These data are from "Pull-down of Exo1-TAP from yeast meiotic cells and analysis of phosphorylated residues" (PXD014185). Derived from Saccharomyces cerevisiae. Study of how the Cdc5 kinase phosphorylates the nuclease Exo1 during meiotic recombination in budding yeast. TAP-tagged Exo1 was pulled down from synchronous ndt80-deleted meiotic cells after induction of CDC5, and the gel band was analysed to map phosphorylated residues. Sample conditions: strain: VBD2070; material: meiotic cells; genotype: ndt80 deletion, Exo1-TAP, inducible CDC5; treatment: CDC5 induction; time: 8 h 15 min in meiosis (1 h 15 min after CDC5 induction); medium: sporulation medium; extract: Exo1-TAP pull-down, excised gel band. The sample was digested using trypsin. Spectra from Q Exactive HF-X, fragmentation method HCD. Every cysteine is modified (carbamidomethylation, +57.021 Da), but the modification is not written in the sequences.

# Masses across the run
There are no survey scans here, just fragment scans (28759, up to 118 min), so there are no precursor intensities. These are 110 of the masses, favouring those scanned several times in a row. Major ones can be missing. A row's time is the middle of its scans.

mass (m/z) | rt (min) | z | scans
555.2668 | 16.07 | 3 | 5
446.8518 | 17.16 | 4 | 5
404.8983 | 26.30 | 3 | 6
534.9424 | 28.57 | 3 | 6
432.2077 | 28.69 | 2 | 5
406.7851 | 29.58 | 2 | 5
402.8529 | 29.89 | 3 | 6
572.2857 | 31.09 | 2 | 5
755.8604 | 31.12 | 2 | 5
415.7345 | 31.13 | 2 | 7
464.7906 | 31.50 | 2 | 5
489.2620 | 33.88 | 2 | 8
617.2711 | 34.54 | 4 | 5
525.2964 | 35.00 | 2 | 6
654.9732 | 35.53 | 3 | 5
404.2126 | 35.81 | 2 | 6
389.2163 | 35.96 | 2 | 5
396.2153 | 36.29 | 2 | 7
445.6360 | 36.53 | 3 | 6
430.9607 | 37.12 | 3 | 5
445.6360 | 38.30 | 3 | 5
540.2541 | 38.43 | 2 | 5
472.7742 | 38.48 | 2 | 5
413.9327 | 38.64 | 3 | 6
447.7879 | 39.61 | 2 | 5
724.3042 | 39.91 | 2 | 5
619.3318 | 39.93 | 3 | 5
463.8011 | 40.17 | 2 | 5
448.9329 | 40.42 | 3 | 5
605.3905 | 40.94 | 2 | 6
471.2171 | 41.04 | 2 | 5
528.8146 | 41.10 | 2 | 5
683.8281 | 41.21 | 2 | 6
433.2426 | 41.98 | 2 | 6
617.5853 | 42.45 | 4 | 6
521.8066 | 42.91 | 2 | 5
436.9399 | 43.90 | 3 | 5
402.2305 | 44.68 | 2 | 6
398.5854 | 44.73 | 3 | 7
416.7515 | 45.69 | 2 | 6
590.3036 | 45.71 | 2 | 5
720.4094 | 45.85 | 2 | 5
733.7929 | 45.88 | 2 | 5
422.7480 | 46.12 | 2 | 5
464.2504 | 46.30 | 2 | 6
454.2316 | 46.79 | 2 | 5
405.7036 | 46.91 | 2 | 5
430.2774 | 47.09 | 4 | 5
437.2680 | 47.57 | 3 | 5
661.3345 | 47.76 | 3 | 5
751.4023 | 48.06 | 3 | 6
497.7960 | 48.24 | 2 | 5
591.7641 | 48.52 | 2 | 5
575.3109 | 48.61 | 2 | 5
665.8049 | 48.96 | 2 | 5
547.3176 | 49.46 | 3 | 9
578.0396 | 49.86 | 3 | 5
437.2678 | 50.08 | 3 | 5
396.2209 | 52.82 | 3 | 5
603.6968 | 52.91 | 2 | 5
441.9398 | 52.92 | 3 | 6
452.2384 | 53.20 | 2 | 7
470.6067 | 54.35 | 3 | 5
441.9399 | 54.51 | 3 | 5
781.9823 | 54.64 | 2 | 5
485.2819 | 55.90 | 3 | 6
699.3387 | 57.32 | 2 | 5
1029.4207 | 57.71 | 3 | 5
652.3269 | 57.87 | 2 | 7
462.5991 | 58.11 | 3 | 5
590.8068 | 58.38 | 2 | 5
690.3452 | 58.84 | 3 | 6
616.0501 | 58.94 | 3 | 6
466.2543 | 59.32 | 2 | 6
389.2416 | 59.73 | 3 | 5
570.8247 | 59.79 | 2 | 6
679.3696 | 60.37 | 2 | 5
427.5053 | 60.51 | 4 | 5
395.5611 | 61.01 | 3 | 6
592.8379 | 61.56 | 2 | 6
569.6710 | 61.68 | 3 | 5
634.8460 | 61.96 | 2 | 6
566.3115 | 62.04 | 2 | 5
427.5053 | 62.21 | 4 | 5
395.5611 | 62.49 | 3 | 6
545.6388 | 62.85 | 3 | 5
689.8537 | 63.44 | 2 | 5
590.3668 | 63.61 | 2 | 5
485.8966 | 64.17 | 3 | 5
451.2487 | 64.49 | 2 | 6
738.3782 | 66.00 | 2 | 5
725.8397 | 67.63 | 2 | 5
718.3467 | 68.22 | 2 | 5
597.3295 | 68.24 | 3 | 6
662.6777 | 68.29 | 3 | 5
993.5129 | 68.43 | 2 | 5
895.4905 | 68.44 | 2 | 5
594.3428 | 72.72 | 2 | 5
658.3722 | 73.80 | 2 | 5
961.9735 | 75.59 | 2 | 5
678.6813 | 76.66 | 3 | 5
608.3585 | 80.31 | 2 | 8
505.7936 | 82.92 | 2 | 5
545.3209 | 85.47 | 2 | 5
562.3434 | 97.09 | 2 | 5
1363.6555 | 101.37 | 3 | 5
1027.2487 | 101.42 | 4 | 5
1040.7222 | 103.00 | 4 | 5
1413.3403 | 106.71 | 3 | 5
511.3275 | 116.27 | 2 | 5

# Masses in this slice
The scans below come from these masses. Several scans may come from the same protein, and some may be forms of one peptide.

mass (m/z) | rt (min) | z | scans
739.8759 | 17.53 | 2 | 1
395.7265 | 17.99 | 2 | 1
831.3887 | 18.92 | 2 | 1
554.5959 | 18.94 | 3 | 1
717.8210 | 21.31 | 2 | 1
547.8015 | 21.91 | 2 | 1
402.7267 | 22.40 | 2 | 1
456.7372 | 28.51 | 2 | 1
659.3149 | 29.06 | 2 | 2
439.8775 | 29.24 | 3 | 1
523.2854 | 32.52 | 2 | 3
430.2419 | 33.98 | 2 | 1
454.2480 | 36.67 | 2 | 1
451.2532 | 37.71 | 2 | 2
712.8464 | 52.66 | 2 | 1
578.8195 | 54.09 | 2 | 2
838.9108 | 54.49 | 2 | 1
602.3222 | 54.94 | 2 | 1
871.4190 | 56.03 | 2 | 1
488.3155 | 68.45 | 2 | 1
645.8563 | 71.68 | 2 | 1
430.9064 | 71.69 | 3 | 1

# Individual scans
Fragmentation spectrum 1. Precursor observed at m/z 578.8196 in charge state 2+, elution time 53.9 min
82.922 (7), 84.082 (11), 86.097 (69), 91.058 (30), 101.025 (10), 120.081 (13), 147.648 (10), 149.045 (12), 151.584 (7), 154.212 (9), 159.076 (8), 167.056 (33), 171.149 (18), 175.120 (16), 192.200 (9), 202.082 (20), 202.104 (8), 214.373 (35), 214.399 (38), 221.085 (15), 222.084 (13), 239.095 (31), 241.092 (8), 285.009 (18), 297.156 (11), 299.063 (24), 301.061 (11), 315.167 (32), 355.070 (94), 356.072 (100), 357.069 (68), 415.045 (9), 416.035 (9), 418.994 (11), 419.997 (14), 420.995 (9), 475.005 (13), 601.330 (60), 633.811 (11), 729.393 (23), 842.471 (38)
Sequence: NSILQPLTDR
Posterior probability: 0.90
Source protein: MutS protein homolog 4 (MSH4, P40965)
Interpreted peaks:
86.10 → imm. L/I
175.12 → y1
202.08 → b2
297.16 → b3-H2O
315.17 → b3
601.33 → y5
729.39 → y6
842.47 → y7

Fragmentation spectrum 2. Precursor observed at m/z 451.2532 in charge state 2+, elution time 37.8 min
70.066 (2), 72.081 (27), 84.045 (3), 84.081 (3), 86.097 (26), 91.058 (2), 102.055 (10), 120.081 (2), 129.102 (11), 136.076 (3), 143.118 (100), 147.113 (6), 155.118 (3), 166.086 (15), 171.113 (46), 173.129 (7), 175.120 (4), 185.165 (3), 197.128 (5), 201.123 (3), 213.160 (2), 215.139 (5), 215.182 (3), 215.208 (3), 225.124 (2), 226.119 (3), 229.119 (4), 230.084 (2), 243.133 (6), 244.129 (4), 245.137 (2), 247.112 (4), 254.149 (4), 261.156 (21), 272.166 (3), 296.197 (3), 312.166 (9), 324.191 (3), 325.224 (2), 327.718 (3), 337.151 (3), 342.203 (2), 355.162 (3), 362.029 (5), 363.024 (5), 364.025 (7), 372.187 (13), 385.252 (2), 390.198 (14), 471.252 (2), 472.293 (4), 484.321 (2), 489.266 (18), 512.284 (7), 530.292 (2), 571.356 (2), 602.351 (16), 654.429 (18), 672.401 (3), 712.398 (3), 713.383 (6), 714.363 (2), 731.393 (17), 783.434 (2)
Sequence: GLELVENK
Posterior probability: 0.95
Source protein: MutS protein homolog 4 (MSH4, P40965)
Interpreted peaks:
72.08 → imm. V
84.05 → imm. E-H2O
84.08 → imm. K-NH3
86.10 → imm. L/I
102.06 → imm. E
129.10 → y1-H2O
143.12 → a2
147.11 → y1
171.11 → b2
185.17 → internal-LV-CO
201.12 → internal-VE-CO
213.16 → internal-LV
215.14 → internal-LE-CO
225.12 → internal-LE-H2O
229.12 → internal-VE
243.13 → internal-LE
244.13 → y2-NH3
245.14 → y4++
261.16 → y2
324.19 → internal-ELV-H2O
342.20 → internal-ELV
372.19 → y3-H2O
390.20 → y3
471.25 → y4-H2O
489.27 → y4
602.35 → y5
713.38 → y6-H2O
714.36 → y6-NH3
731.39 → y6

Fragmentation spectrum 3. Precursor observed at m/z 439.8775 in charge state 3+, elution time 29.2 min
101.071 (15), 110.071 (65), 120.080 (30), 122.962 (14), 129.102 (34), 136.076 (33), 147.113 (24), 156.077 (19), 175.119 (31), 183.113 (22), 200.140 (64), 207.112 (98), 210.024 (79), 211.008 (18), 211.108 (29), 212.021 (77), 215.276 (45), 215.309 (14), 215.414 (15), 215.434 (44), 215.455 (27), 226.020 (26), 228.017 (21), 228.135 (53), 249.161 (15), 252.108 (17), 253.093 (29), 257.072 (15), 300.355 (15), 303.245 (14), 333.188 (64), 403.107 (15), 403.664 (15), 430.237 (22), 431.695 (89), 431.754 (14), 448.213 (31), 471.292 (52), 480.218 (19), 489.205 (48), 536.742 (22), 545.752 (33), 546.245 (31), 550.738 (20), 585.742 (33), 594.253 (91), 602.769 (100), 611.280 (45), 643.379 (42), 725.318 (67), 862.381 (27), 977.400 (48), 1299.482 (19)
Sequence: INLDHNYDSAR
Posterior probability: 0.99
Source protein: MutS protein homolog 4 (MSH4, P40965)
Interpreted peaks:
110.07 → imm. H
136.08 → imm. Y
175.12 → y1
200.14 → a2
211.11 → b2-NH3
228.14 → b2
252.11 → internal-HN
253.09 → internal-DH
333.19 → y3
431.70 → y7++
448.21 → y4
480.22 → internal-NLDH
489.21 → y8++
536.74 → b9++
545.75 → y9++
594.25 → y5-NH3
602.77 → y10++
611.28 → y5
725.32 → y6
862.38 → y7
977.40 → y8

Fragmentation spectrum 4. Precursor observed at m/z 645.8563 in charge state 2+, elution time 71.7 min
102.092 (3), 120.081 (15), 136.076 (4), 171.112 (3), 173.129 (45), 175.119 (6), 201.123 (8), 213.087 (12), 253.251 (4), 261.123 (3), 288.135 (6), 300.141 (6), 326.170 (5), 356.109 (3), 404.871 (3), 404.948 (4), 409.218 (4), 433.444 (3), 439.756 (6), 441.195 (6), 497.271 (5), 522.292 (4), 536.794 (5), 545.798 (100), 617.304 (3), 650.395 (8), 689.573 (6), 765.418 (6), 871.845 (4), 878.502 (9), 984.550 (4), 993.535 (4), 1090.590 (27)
Sequence: SLPDLDKLFSR
Posterior probability: 0.99
Source protein: MutS protein homolog 4 (MSH4, P40965)
Interpreted peaks:
120.08 → imm. F
173.13 → a2
175.12 → y1
201.12 → b2
213.09 → internal-PD
326.17 → internal-LPD
409.22 → y3
439.76 → y7++
441.20 → internal-PDLD
497.27 → y8++
536.79 → y9-H2O++
545.80 → y9++
650.40 → y5
765.42 → y6
878.50 → y7
993.54 → y8
1090.59 → y9

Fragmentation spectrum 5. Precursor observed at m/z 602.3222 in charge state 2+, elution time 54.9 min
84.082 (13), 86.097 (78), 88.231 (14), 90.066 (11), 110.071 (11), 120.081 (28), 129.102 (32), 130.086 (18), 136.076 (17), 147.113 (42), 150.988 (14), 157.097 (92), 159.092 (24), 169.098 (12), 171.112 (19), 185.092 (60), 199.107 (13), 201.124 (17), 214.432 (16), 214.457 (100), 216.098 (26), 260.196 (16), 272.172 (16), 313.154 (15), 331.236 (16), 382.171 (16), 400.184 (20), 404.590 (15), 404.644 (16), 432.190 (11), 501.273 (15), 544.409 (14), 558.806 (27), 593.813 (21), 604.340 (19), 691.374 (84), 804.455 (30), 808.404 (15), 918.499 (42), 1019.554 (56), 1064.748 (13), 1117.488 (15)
Sequence: SPTNISSWALK
Posterior probability: 0.99
Source protein: MutS protein homolog 4 (MSH4, P40965)
Interpreted peaks:
84.08 → imm. K-NH3
86.10 → imm. L/I
129.10 → y1-H2O
130.09 → y1-NH3
147.11 → y1
157.10 → a2
159.09 → imm. W
171.11 → internal-PT-CO
185.09 → b2
199.11 → internal-PT
201.12 → internal-IS
216.10 → internal-TN
260.20 → y2
331.24 → y3
382.17 → b4-H2O
400.18 → b4
432.19 → internal-SSWA
501.27 → y9-H2O++
558.81 → y10++
593.81 → precursor-NH3++
604.34 → y5
691.37 → y6
804.46 → y7
918.50 → y8
1019.55 → y9

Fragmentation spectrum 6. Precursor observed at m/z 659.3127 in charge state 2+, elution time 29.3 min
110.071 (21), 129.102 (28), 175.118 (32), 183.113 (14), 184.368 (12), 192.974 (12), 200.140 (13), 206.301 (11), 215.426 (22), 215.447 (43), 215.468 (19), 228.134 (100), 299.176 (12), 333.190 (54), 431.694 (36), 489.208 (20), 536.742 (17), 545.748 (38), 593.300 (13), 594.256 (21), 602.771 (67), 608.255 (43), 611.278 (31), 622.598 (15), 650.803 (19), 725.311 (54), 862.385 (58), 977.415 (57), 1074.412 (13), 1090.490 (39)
Same neutral mass as scan 3, at another charge and at about the same time. Recurring here: scan 3's y5, y6, y7, y7++, y8, y8++, y9++ and y10++.
Sequence: INLDHNYDSAR
Posterior probability: 0.99
Source protein: MutS protein homolog 4 (MSH4, P40965)
Interpreted peaks:
110.07 → imm. H
175.12 → y1
200.14 → a2
228.13 → b2
333.19 → y3
431.69 → y7++
489.21 → y8++
536.74 → b9++
545.75 → y9++
593.30 → b5
594.26 → y5-NH3
602.77 → y10++
611.28 → y5
650.80 → precursor-NH3++
725.31 → y6
862.39 → y7
977.42 → y8
1090.49 → y9

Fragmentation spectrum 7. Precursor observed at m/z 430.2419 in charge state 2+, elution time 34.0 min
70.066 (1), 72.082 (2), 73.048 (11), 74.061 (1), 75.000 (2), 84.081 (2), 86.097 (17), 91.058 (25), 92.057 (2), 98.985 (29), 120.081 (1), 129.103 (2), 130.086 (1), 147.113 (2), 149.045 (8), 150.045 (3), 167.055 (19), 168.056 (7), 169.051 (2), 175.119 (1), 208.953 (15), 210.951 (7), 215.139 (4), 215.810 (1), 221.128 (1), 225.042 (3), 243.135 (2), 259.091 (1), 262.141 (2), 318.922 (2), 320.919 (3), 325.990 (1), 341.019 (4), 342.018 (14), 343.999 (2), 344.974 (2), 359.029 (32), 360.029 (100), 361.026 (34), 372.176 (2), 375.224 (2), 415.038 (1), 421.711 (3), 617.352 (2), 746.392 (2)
Sequence: IEEIIDK
Posterior probability: 0.90
Source protein: MutS protein homolog 4 (MSH4, P40965)
Interpreted peaks:
84.08 → imm. K-NH3
86.10 → imm. L/I
129.10 → y1-H2O
130.09 → y1-NH3
147.11 → y1
215.14 → a2
243.14 → b2
262.14 → y2
372.18 → b3
375.22 → y3
617.35 → y5
746.39 → y6

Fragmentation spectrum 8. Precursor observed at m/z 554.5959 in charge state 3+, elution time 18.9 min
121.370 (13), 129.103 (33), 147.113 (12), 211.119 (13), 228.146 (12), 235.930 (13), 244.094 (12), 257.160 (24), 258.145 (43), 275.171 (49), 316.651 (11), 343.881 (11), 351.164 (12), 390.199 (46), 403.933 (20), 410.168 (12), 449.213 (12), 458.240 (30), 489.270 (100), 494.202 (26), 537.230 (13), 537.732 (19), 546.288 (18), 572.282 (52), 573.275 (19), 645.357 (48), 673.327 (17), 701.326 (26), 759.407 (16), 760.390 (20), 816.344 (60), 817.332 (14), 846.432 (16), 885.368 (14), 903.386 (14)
Sequence: ARTENEDSNGVVDQK
Posterior probability: 0.99
Source protein: MutS protein homolog 4 (MSH4, P40965)
Interpreted peaks:
129.10 → y1-H2O
147.11 → y1
211.12 → b2-NH3
228.15 → b2
244.09 → internal-EN
257.16 → y2-H2O
258.15 → y2-NH3
275.17 → y2
351.16 → b6++
390.20 → y3
458.24 → b4
489.27 → y4
537.73 → b10++
572.28 → b5
645.36 → y6
673.33 → a6
701.33 → b6
759.41 → y7
816.34 → b7
846.43 → y8
885.37 → b8-H2O
903.39 → b8

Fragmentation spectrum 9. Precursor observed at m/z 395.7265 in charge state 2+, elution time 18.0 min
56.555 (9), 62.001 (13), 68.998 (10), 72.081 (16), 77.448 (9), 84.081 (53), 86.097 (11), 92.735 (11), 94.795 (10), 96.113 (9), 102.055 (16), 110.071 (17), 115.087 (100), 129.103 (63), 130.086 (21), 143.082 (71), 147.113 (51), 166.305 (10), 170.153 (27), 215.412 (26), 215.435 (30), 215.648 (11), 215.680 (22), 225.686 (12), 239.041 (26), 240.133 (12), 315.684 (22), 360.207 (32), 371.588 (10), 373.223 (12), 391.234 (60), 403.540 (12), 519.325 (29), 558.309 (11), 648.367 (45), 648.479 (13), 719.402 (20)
Sequence: AAEKPFK
Posterior probability: 0.98
Source protein: Glycerol-3-phosphate dehydrogenase [NAD(+)] 1 (GPD1, Q00055)
Interpreted peaks:
84.08 → imm. K-NH3
102.06 → imm. E
115.09 → a2
129.10 → y1-H2O
130.09 → y1-NH3
143.08 → b2
147.11 → y1
240.13 → b5-H2O++
315.68 → y5-H2O++
360.21 → y6++
373.22 → y3-H2O
391.23 → y3
519.33 → y4
648.37 → y5
719.40 → y6

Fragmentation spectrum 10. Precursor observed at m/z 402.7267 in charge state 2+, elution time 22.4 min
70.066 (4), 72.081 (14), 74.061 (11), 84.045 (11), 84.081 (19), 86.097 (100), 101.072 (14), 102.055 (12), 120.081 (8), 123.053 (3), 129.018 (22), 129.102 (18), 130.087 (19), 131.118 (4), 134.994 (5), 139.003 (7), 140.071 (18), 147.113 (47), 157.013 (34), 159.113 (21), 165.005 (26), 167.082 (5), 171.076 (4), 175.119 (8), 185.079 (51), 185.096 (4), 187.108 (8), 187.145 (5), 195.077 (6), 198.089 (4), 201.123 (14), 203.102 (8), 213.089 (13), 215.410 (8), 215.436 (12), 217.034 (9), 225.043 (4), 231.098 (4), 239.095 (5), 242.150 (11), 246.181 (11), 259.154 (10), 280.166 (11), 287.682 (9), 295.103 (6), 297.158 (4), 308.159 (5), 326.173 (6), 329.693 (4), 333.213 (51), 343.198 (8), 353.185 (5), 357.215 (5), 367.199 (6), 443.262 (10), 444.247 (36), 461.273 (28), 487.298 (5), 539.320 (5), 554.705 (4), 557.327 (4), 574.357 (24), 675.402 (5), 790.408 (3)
Sequence: ETLQSVK
Posterior probability: 0.98
Source protein: MutS protein homolog 4 (MSH4, P40965)
Interpreted peaks:
72.08 → imm. V
74.06 → imm. T
84.05 → imm. E-H2O
84.08 → imm. K-NH3
86.10 → imm. L/I
101.07 → imm. Q
102.06 → a1
129.10 → y1-H2O
130.09 → y1-NH3
147.11 → y1
159.11 → internal-SV-CO
187.11 → internal-SV
203.10 → a2
213.09 → b2-H2O
231.10 → b2
242.15 → internal-LQ
246.18 → y2
287.68 → y5++
326.17 → b3-H2O
329.69 → y6-NH3++
333.21 → y3
343.20 → internal-TLQ
443.26 → y4-H2O
444.25 → y4-NH3
461.27 → y4
557.33 → y5-NH3
574.36 → y5
675.40 → y6

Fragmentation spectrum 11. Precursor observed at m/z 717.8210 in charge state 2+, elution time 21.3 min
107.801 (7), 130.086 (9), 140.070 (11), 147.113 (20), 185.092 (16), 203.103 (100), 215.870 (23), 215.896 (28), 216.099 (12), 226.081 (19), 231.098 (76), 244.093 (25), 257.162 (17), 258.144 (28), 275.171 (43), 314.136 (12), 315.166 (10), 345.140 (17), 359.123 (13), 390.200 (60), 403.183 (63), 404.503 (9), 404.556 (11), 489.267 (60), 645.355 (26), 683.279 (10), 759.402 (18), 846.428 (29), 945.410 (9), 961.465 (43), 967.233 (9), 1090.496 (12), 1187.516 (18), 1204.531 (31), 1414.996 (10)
Against scan 8, the neutral mass is about 227.14 Da lighter. The peaks in common include scan 8's y1, y2, y3, y4, y6, y7 and y8. Moved by the same mass: that scan's b4 to 231.10 (b2 here), b5 to 345.14 (b3 here).
Sequence: TENEDSNGVVDQK
Posterior probability: 0.99
Source protein: MutS protein homolog 4 (MSH4, P40965)
Interpreted peaks:
130.09 → y1-NH3
147.11 → y1
203.10 → a2
216.10 → internal-EN-CO
226.08 → internal-EN-H2O
231.10 → b2
244.09 → internal-EN
257.16 → y2-H2O
258.14 → y2-NH3
275.17 → y2
345.14 → b3
390.20 → y3
489.27 → y4
645.36 → y6
759.40 → y7
846.43 → y8
961.47 → y9
1090.50 → y10
1187.52 → y11-NH3
1204.53 → y11

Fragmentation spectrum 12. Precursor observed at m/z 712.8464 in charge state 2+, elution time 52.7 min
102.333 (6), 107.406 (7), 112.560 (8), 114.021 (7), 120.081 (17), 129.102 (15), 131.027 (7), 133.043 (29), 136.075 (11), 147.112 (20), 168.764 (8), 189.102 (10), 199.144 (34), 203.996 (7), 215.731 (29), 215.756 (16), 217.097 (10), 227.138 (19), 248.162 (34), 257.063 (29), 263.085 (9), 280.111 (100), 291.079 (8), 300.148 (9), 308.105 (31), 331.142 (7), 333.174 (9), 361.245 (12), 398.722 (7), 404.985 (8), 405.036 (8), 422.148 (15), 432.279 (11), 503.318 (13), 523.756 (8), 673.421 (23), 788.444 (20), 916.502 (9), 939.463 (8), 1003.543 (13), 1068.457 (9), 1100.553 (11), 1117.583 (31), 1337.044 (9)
Sequence: CFNSQDGLAAITK
Posterior probability: 0.99
Source protein: MutS protein homolog 4 (MSH4, P40965)
Interpreted peaks:
120.08 → imm. F
129.10 → y1-H2O
133.04 → a1
147.11 → y1
248.16 → y2
280.11 → a2
308.11 → b2
361.25 → y3
422.15 → b3
432.28 → y4
503.32 → y5
673.42 → y7
788.44 → y8
916.50 → y9
1003.54 → y10
1100.55 → y11-NH3
1117.58 → y11

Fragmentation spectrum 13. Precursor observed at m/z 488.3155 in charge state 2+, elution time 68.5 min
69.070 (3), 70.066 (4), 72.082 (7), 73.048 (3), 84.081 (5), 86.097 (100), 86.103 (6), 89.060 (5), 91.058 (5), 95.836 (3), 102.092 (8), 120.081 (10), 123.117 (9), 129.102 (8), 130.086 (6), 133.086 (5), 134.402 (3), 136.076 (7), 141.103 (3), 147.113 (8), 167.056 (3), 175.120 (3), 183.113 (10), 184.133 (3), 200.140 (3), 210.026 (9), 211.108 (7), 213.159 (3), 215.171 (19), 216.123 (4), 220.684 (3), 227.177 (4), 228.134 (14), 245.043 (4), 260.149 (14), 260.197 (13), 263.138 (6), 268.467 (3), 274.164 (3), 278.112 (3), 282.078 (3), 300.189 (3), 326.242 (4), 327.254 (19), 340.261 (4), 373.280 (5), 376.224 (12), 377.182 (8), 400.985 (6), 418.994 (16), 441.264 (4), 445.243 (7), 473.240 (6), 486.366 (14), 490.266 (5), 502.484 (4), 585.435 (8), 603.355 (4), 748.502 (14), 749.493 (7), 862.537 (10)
Sequence: INYVLLLK
Posterior probability: 0.99
Source protein: MutS protein homolog 4 (MSH4, P40965)
Interpreted peaks:
72.08 → imm. V
84.08 → imm. K-NH3
86.10 → imm. L/I
129.10 → y1-H2O
130.09 → y1-NH3
136.08 → imm. Y
147.11 → y1
200.14 → a2
211.11 → b2-NH3
213.16 → internal-VL
227.18 → internal-LL
228.13 → b2
260.20 → y2
263.14 → internal-YV
278.11 → internal-NY
326.24 → internal-VLL
340.26 → internal-LLL
373.28 → y3
376.22 → internal-YVL
377.18 → internal-NYV
473.24 → b4-NH3
486.37 → y4
490.27 → b4
585.44 → y5
603.36 → b5
748.50 → y6
862.54 → y7

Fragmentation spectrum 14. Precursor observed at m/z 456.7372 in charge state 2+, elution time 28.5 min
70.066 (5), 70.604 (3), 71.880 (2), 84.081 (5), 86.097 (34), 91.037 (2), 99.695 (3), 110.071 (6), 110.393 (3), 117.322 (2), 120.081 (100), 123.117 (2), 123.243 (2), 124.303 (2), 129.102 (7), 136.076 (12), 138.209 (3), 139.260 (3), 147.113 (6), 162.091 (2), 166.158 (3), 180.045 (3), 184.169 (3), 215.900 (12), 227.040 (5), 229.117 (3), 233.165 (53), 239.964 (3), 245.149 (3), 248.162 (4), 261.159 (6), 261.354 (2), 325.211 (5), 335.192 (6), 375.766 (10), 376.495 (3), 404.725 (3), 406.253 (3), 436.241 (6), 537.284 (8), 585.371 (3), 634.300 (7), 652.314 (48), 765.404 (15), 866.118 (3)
Sequence: FLDTTSTK
Posterior probability: 0.99
Source protein: MutS protein homolog 4 (MSH4, P40965)
Interpreted peaks:
84.08 → imm. K-NH3
86.10 → imm. L/I
120.08 → imm. F
129.10 → y1-H2O
147.11 → y1
229.12 → internal-LD
233.17 → a2
248.16 → y2
261.16 → b2
335.19 → y3
436.24 → y4
537.28 → y5
634.30 → y6-H2O
652.31 → y6
765.40 → y7

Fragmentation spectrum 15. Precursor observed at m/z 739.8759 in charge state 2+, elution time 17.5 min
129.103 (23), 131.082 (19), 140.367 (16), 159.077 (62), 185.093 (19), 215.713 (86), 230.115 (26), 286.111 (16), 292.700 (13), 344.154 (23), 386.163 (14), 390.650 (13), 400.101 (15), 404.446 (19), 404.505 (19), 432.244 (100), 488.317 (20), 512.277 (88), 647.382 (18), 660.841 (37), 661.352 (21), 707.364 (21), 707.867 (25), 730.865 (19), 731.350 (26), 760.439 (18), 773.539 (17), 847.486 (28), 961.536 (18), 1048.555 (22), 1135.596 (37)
Sequence: SAANSSNSISKPSTK
Posterior probability: 0.99
Source protein: MutS protein homolog 4 (MSH4, P40965)
Interpreted peaks:
129.10 → y1-H2O
131.08 → a2
159.08 → b2
185.09 → internal-PS
230.12 → b3
344.15 → b4
432.24 → y4
647.38 → y6
660.84 → y13++
730.87 → precursor-H2O++
731.35 → precursor-NH3++
847.49 → y8
961.54 → y9
1048.56 → y10
1135.60 → y11

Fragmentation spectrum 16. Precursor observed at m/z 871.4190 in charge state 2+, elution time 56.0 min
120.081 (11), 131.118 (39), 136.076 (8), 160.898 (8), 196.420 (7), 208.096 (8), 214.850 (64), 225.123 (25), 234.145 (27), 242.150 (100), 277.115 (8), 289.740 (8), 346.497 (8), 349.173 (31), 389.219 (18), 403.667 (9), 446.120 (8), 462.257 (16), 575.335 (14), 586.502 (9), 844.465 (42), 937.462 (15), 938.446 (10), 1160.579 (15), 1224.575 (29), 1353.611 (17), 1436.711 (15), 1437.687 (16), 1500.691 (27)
Sequence: IQFEGTENTM(+15.99)LIDSK
Posterior probability: 0.99
Source protein: MutS protein homolog 4 (MSH4, P40965)
Interpreted peaks:
120.08 → imm. F
225.12 → b2-NH3
234.15 → y2
242.15 → b2
349.17 → y3
389.22 → b3
462.26 → y4
575.34 → y5
937.46 → y8
1160.58 → y11-CH4SO
1224.58 → y11
1353.61 → y12
1500.69 → y13

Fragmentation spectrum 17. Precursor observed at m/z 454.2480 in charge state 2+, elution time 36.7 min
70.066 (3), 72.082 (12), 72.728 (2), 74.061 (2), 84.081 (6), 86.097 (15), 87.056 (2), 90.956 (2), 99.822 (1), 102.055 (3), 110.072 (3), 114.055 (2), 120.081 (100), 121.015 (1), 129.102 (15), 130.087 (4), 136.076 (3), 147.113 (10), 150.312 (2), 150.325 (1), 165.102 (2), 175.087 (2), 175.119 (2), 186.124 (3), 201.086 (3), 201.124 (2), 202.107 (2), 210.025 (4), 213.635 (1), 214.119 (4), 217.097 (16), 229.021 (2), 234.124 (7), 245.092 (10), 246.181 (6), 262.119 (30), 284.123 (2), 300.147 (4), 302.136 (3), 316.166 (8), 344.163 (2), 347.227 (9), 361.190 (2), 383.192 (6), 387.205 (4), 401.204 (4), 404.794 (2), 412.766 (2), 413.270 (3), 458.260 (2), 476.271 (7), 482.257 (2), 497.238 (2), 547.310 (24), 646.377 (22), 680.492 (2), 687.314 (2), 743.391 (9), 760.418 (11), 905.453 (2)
Sequence: FNVAETVK
Posterior probability: 0.99
Source protein: MutS protein homolog 4 (MSH4, P40965)
Interpreted peaks:
72.08 → imm. V
74.06 → imm. T
84.08 → imm. K-NH3
87.06 → imm. N
102.06 → imm. E
120.08 → imm. F
129.10 → y1-H2O
130.09 → y1-NH3
147.11 → y1
186.12 → internal-NV-CO
201.09 → internal-AE
201.12 → internal-TV
214.12 → internal-NV
234.12 → a2
245.09 → b2-NH3
246.18 → y2
262.12 → b2
284.12 → internal-AET-H2O
302.14 → internal-AET
344.16 → b3-NH3
347.23 → y3
361.19 → b3
401.20 → internal-VAET
458.26 → y4-H2O
476.27 → y4
547.31 → y5
646.38 → y6
743.39 → y7-NH3
760.42 → y7

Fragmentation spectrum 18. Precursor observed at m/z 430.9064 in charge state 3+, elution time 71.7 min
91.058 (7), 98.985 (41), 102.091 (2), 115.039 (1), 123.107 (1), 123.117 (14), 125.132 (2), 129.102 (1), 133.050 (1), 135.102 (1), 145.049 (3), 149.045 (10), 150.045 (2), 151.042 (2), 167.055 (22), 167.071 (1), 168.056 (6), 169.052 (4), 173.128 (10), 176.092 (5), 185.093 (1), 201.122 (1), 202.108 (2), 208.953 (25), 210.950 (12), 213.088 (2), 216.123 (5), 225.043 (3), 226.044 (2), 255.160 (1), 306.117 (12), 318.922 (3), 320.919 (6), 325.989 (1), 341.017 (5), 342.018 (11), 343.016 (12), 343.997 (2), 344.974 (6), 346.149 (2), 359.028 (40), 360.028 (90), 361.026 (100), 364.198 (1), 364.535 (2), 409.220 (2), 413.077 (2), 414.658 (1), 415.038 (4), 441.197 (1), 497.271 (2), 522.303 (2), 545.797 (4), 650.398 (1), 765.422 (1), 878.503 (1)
The same neutral mass as scan 4, in a different charge state and at about the same time. The peaks in common include that scan's b2, y3, y5, y6, y7, y8++ and y9++.
Sequence: SLPDLDKLFSR
Posterior probability: 0.90
Source protein: MutS protein homolog 4 (MSH4, P40965)
Interpreted peaks:
173.13 → a2
201.12 → b2
364.20 → y9+++
409.22 → y3
497.27 → y8++
522.30 → y4
545.80 → y9++
650.40 → y5
765.42 → y6
878.50 → y7

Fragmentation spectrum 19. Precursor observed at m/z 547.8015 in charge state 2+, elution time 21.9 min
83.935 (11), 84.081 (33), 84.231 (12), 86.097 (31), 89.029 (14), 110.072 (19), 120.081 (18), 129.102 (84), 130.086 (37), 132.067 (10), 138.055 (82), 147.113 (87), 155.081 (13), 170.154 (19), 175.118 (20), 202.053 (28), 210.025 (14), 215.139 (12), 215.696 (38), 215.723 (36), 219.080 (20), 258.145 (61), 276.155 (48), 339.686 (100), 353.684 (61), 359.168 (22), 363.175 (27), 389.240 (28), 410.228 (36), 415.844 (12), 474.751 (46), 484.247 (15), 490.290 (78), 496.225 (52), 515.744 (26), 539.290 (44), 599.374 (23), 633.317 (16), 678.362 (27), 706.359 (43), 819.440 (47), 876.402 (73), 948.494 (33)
Sequence: DSRHPLLEK
Posterior probability: 0.90
Source protein: MutS protein homolog 4 (MSH4, P40965)
Interpreted peaks:
84.08 → imm. K-NH3
86.10 → imm. L/I
110.07 → imm. H
129.10 → y1-H2O
130.09 → y1-NH3
147.11 → y1
258.15 → y2-H2O
276.16 → y2
353.68 → b6++
359.17 → b3
389.24 → y3
410.23 → b7++
474.75 → b8++
490.29 → y8++
496.23 → b4
539.29 → precursor-NH3++
599.37 → y5
706.36 → b6
819.44 → b7
948.49 → b8

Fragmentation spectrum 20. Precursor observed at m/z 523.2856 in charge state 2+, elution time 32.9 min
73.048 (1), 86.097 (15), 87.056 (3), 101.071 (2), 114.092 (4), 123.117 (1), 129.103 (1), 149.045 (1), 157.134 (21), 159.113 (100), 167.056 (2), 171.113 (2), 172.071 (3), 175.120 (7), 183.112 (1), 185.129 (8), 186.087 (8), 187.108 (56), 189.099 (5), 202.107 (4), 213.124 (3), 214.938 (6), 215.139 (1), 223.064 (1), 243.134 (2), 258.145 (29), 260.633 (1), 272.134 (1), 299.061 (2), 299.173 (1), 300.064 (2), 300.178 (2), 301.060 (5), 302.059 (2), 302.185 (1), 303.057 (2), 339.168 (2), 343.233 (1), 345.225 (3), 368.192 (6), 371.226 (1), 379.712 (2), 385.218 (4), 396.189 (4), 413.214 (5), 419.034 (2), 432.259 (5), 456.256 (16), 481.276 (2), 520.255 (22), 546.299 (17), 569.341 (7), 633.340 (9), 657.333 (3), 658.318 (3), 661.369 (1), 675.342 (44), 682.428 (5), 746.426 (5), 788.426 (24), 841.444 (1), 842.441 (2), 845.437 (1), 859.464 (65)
Sequence: SVAIENSGIR
Posterior probability: 0.99
Source protein: MutS protein homolog 4 (MSH4, P40965)
Interpreted peaks:
86.10 → imm. L/I
87.06 → imm. N
157.13 → internal-AI-CO
159.11 → a2
171.11 → internal-VA
175.12 → y1
185.13 → internal-AI
187.11 → b2
215.14 → internal-IE-CO
243.13 → internal-IE
258.15 → b3
343.23 → a4
345.23 → y3
371.23 → b4
432.26 → y4
546.30 → y5
657.33 → y6-H2O
658.32 → y6-NH3
675.34 → y6
788.43 → y7
842.44 → y8-NH3
859.46 → y8

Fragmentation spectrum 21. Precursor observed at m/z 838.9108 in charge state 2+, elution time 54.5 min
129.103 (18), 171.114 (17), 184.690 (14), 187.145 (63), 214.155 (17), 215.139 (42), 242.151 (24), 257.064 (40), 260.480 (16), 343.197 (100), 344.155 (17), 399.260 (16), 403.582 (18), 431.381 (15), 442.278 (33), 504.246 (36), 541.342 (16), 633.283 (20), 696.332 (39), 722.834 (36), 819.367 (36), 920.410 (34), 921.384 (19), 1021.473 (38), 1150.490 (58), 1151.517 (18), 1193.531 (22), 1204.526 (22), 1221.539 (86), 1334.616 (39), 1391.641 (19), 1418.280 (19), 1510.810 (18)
Sequence: TLQIAETTWENNEK
Posterior probability: 0.99
Source protein: MutS protein homolog 4 (MSH4, P40965)
Interpreted peaks:
129.10 → y1-H2O
187.15 → a2
214.16 → internal-LQ-CO
215.14 → b2
242.15 → internal-LQ
343.20 → b3
504.25 → y4
633.28 → y5
722.83 → y12-H2O++
819.37 → y6
920.41 → y7
1021.47 → y8
1150.49 → y9
1204.53 → y10-NH3
1221.54 → y10
1334.62 → y11

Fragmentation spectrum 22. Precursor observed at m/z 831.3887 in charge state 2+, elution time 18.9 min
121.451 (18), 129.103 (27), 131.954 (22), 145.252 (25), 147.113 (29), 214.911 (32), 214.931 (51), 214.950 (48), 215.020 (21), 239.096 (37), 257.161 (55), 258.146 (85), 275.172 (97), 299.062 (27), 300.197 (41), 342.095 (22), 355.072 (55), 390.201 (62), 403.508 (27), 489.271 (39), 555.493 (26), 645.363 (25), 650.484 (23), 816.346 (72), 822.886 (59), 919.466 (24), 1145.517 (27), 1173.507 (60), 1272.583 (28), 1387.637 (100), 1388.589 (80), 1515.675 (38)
Same neutral mass as scan 8, at another charge and at about the same time. Recurring here: scan 8's b7, y1, y2, y3, y4 and y6.
Sequence: ARTENEDSNGVVDQK
Posterior probability: 0.90
Source protein: MutS protein homolog 4 (MSH4, P40965)
Interpreted peaks:
129.10 → y1-H2O
147.11 → y1
257.16 → y2-H2O
258.15 → y2-NH3
275.17 → y2
390.20 → y3
489.27 → y4
645.36 → y6
816.35 → b7
822.89 → precursor-NH3++
1145.52 → a11
1173.51 → b11
1272.58 → b12
1515.68 → b14

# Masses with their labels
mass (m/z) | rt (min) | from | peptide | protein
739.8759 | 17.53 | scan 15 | SAANSSNSISKPSTK | MSH4
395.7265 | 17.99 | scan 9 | AAEKPFK | GPD1
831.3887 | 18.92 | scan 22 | ARTENEDSNGVVDQK | MSH4
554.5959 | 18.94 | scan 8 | ARTENEDSNGVVDQK | MSH4
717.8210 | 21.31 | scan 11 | TENEDSNGVVDQK | MSH4
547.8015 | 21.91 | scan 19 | DSRHPLLEK | MSH4
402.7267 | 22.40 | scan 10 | ETLQSVK | MSH4
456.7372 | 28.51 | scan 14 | FLDTTSTK | MSH4
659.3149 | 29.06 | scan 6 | INLDHNYDSAR | MSH4
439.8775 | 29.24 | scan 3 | INLDHNYDSAR | MSH4
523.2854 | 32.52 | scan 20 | SVAIENSGIR | MSH4
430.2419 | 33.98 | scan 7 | IEEIIDK | MSH4
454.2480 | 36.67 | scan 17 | FNVAETVK | MSH4
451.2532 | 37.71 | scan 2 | GLELVENK | MSH4
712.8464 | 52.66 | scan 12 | CFNSQDGLAAITK | MSH4
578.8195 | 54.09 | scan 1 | NSILQPLTDR | MSH4
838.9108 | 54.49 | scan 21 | TLQIAETTWENNEK | MSH4
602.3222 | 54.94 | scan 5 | SPTNISSWALK | MSH4
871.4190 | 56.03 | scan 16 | IQFEGTENTM(+15.99)LIDSK | MSH4
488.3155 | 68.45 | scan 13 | INYVLLLK | MSH4
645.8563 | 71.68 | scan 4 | SLPDLDKLFSR | MSH4
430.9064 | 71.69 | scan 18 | SLPDLDKLFSR | MSH4

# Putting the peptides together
- Scans 1, 2, 3, 4, 5, 6, 7, 8, 10, 11, 12, 13, 14, 15, 16, 17, 18, 19, 20, 21 and 22: 18 peptides of MutS protein homolog 4 (MSH4, P40965). These scans cover residues 19-33, 41-51, 54-67, 178-185, 193-205, 217-223, 256-270, 274-281, 292-299, 307-316, 345-355, 370-384, 479-489, 602-610, 785-794 and 820-834 of its 878 residues.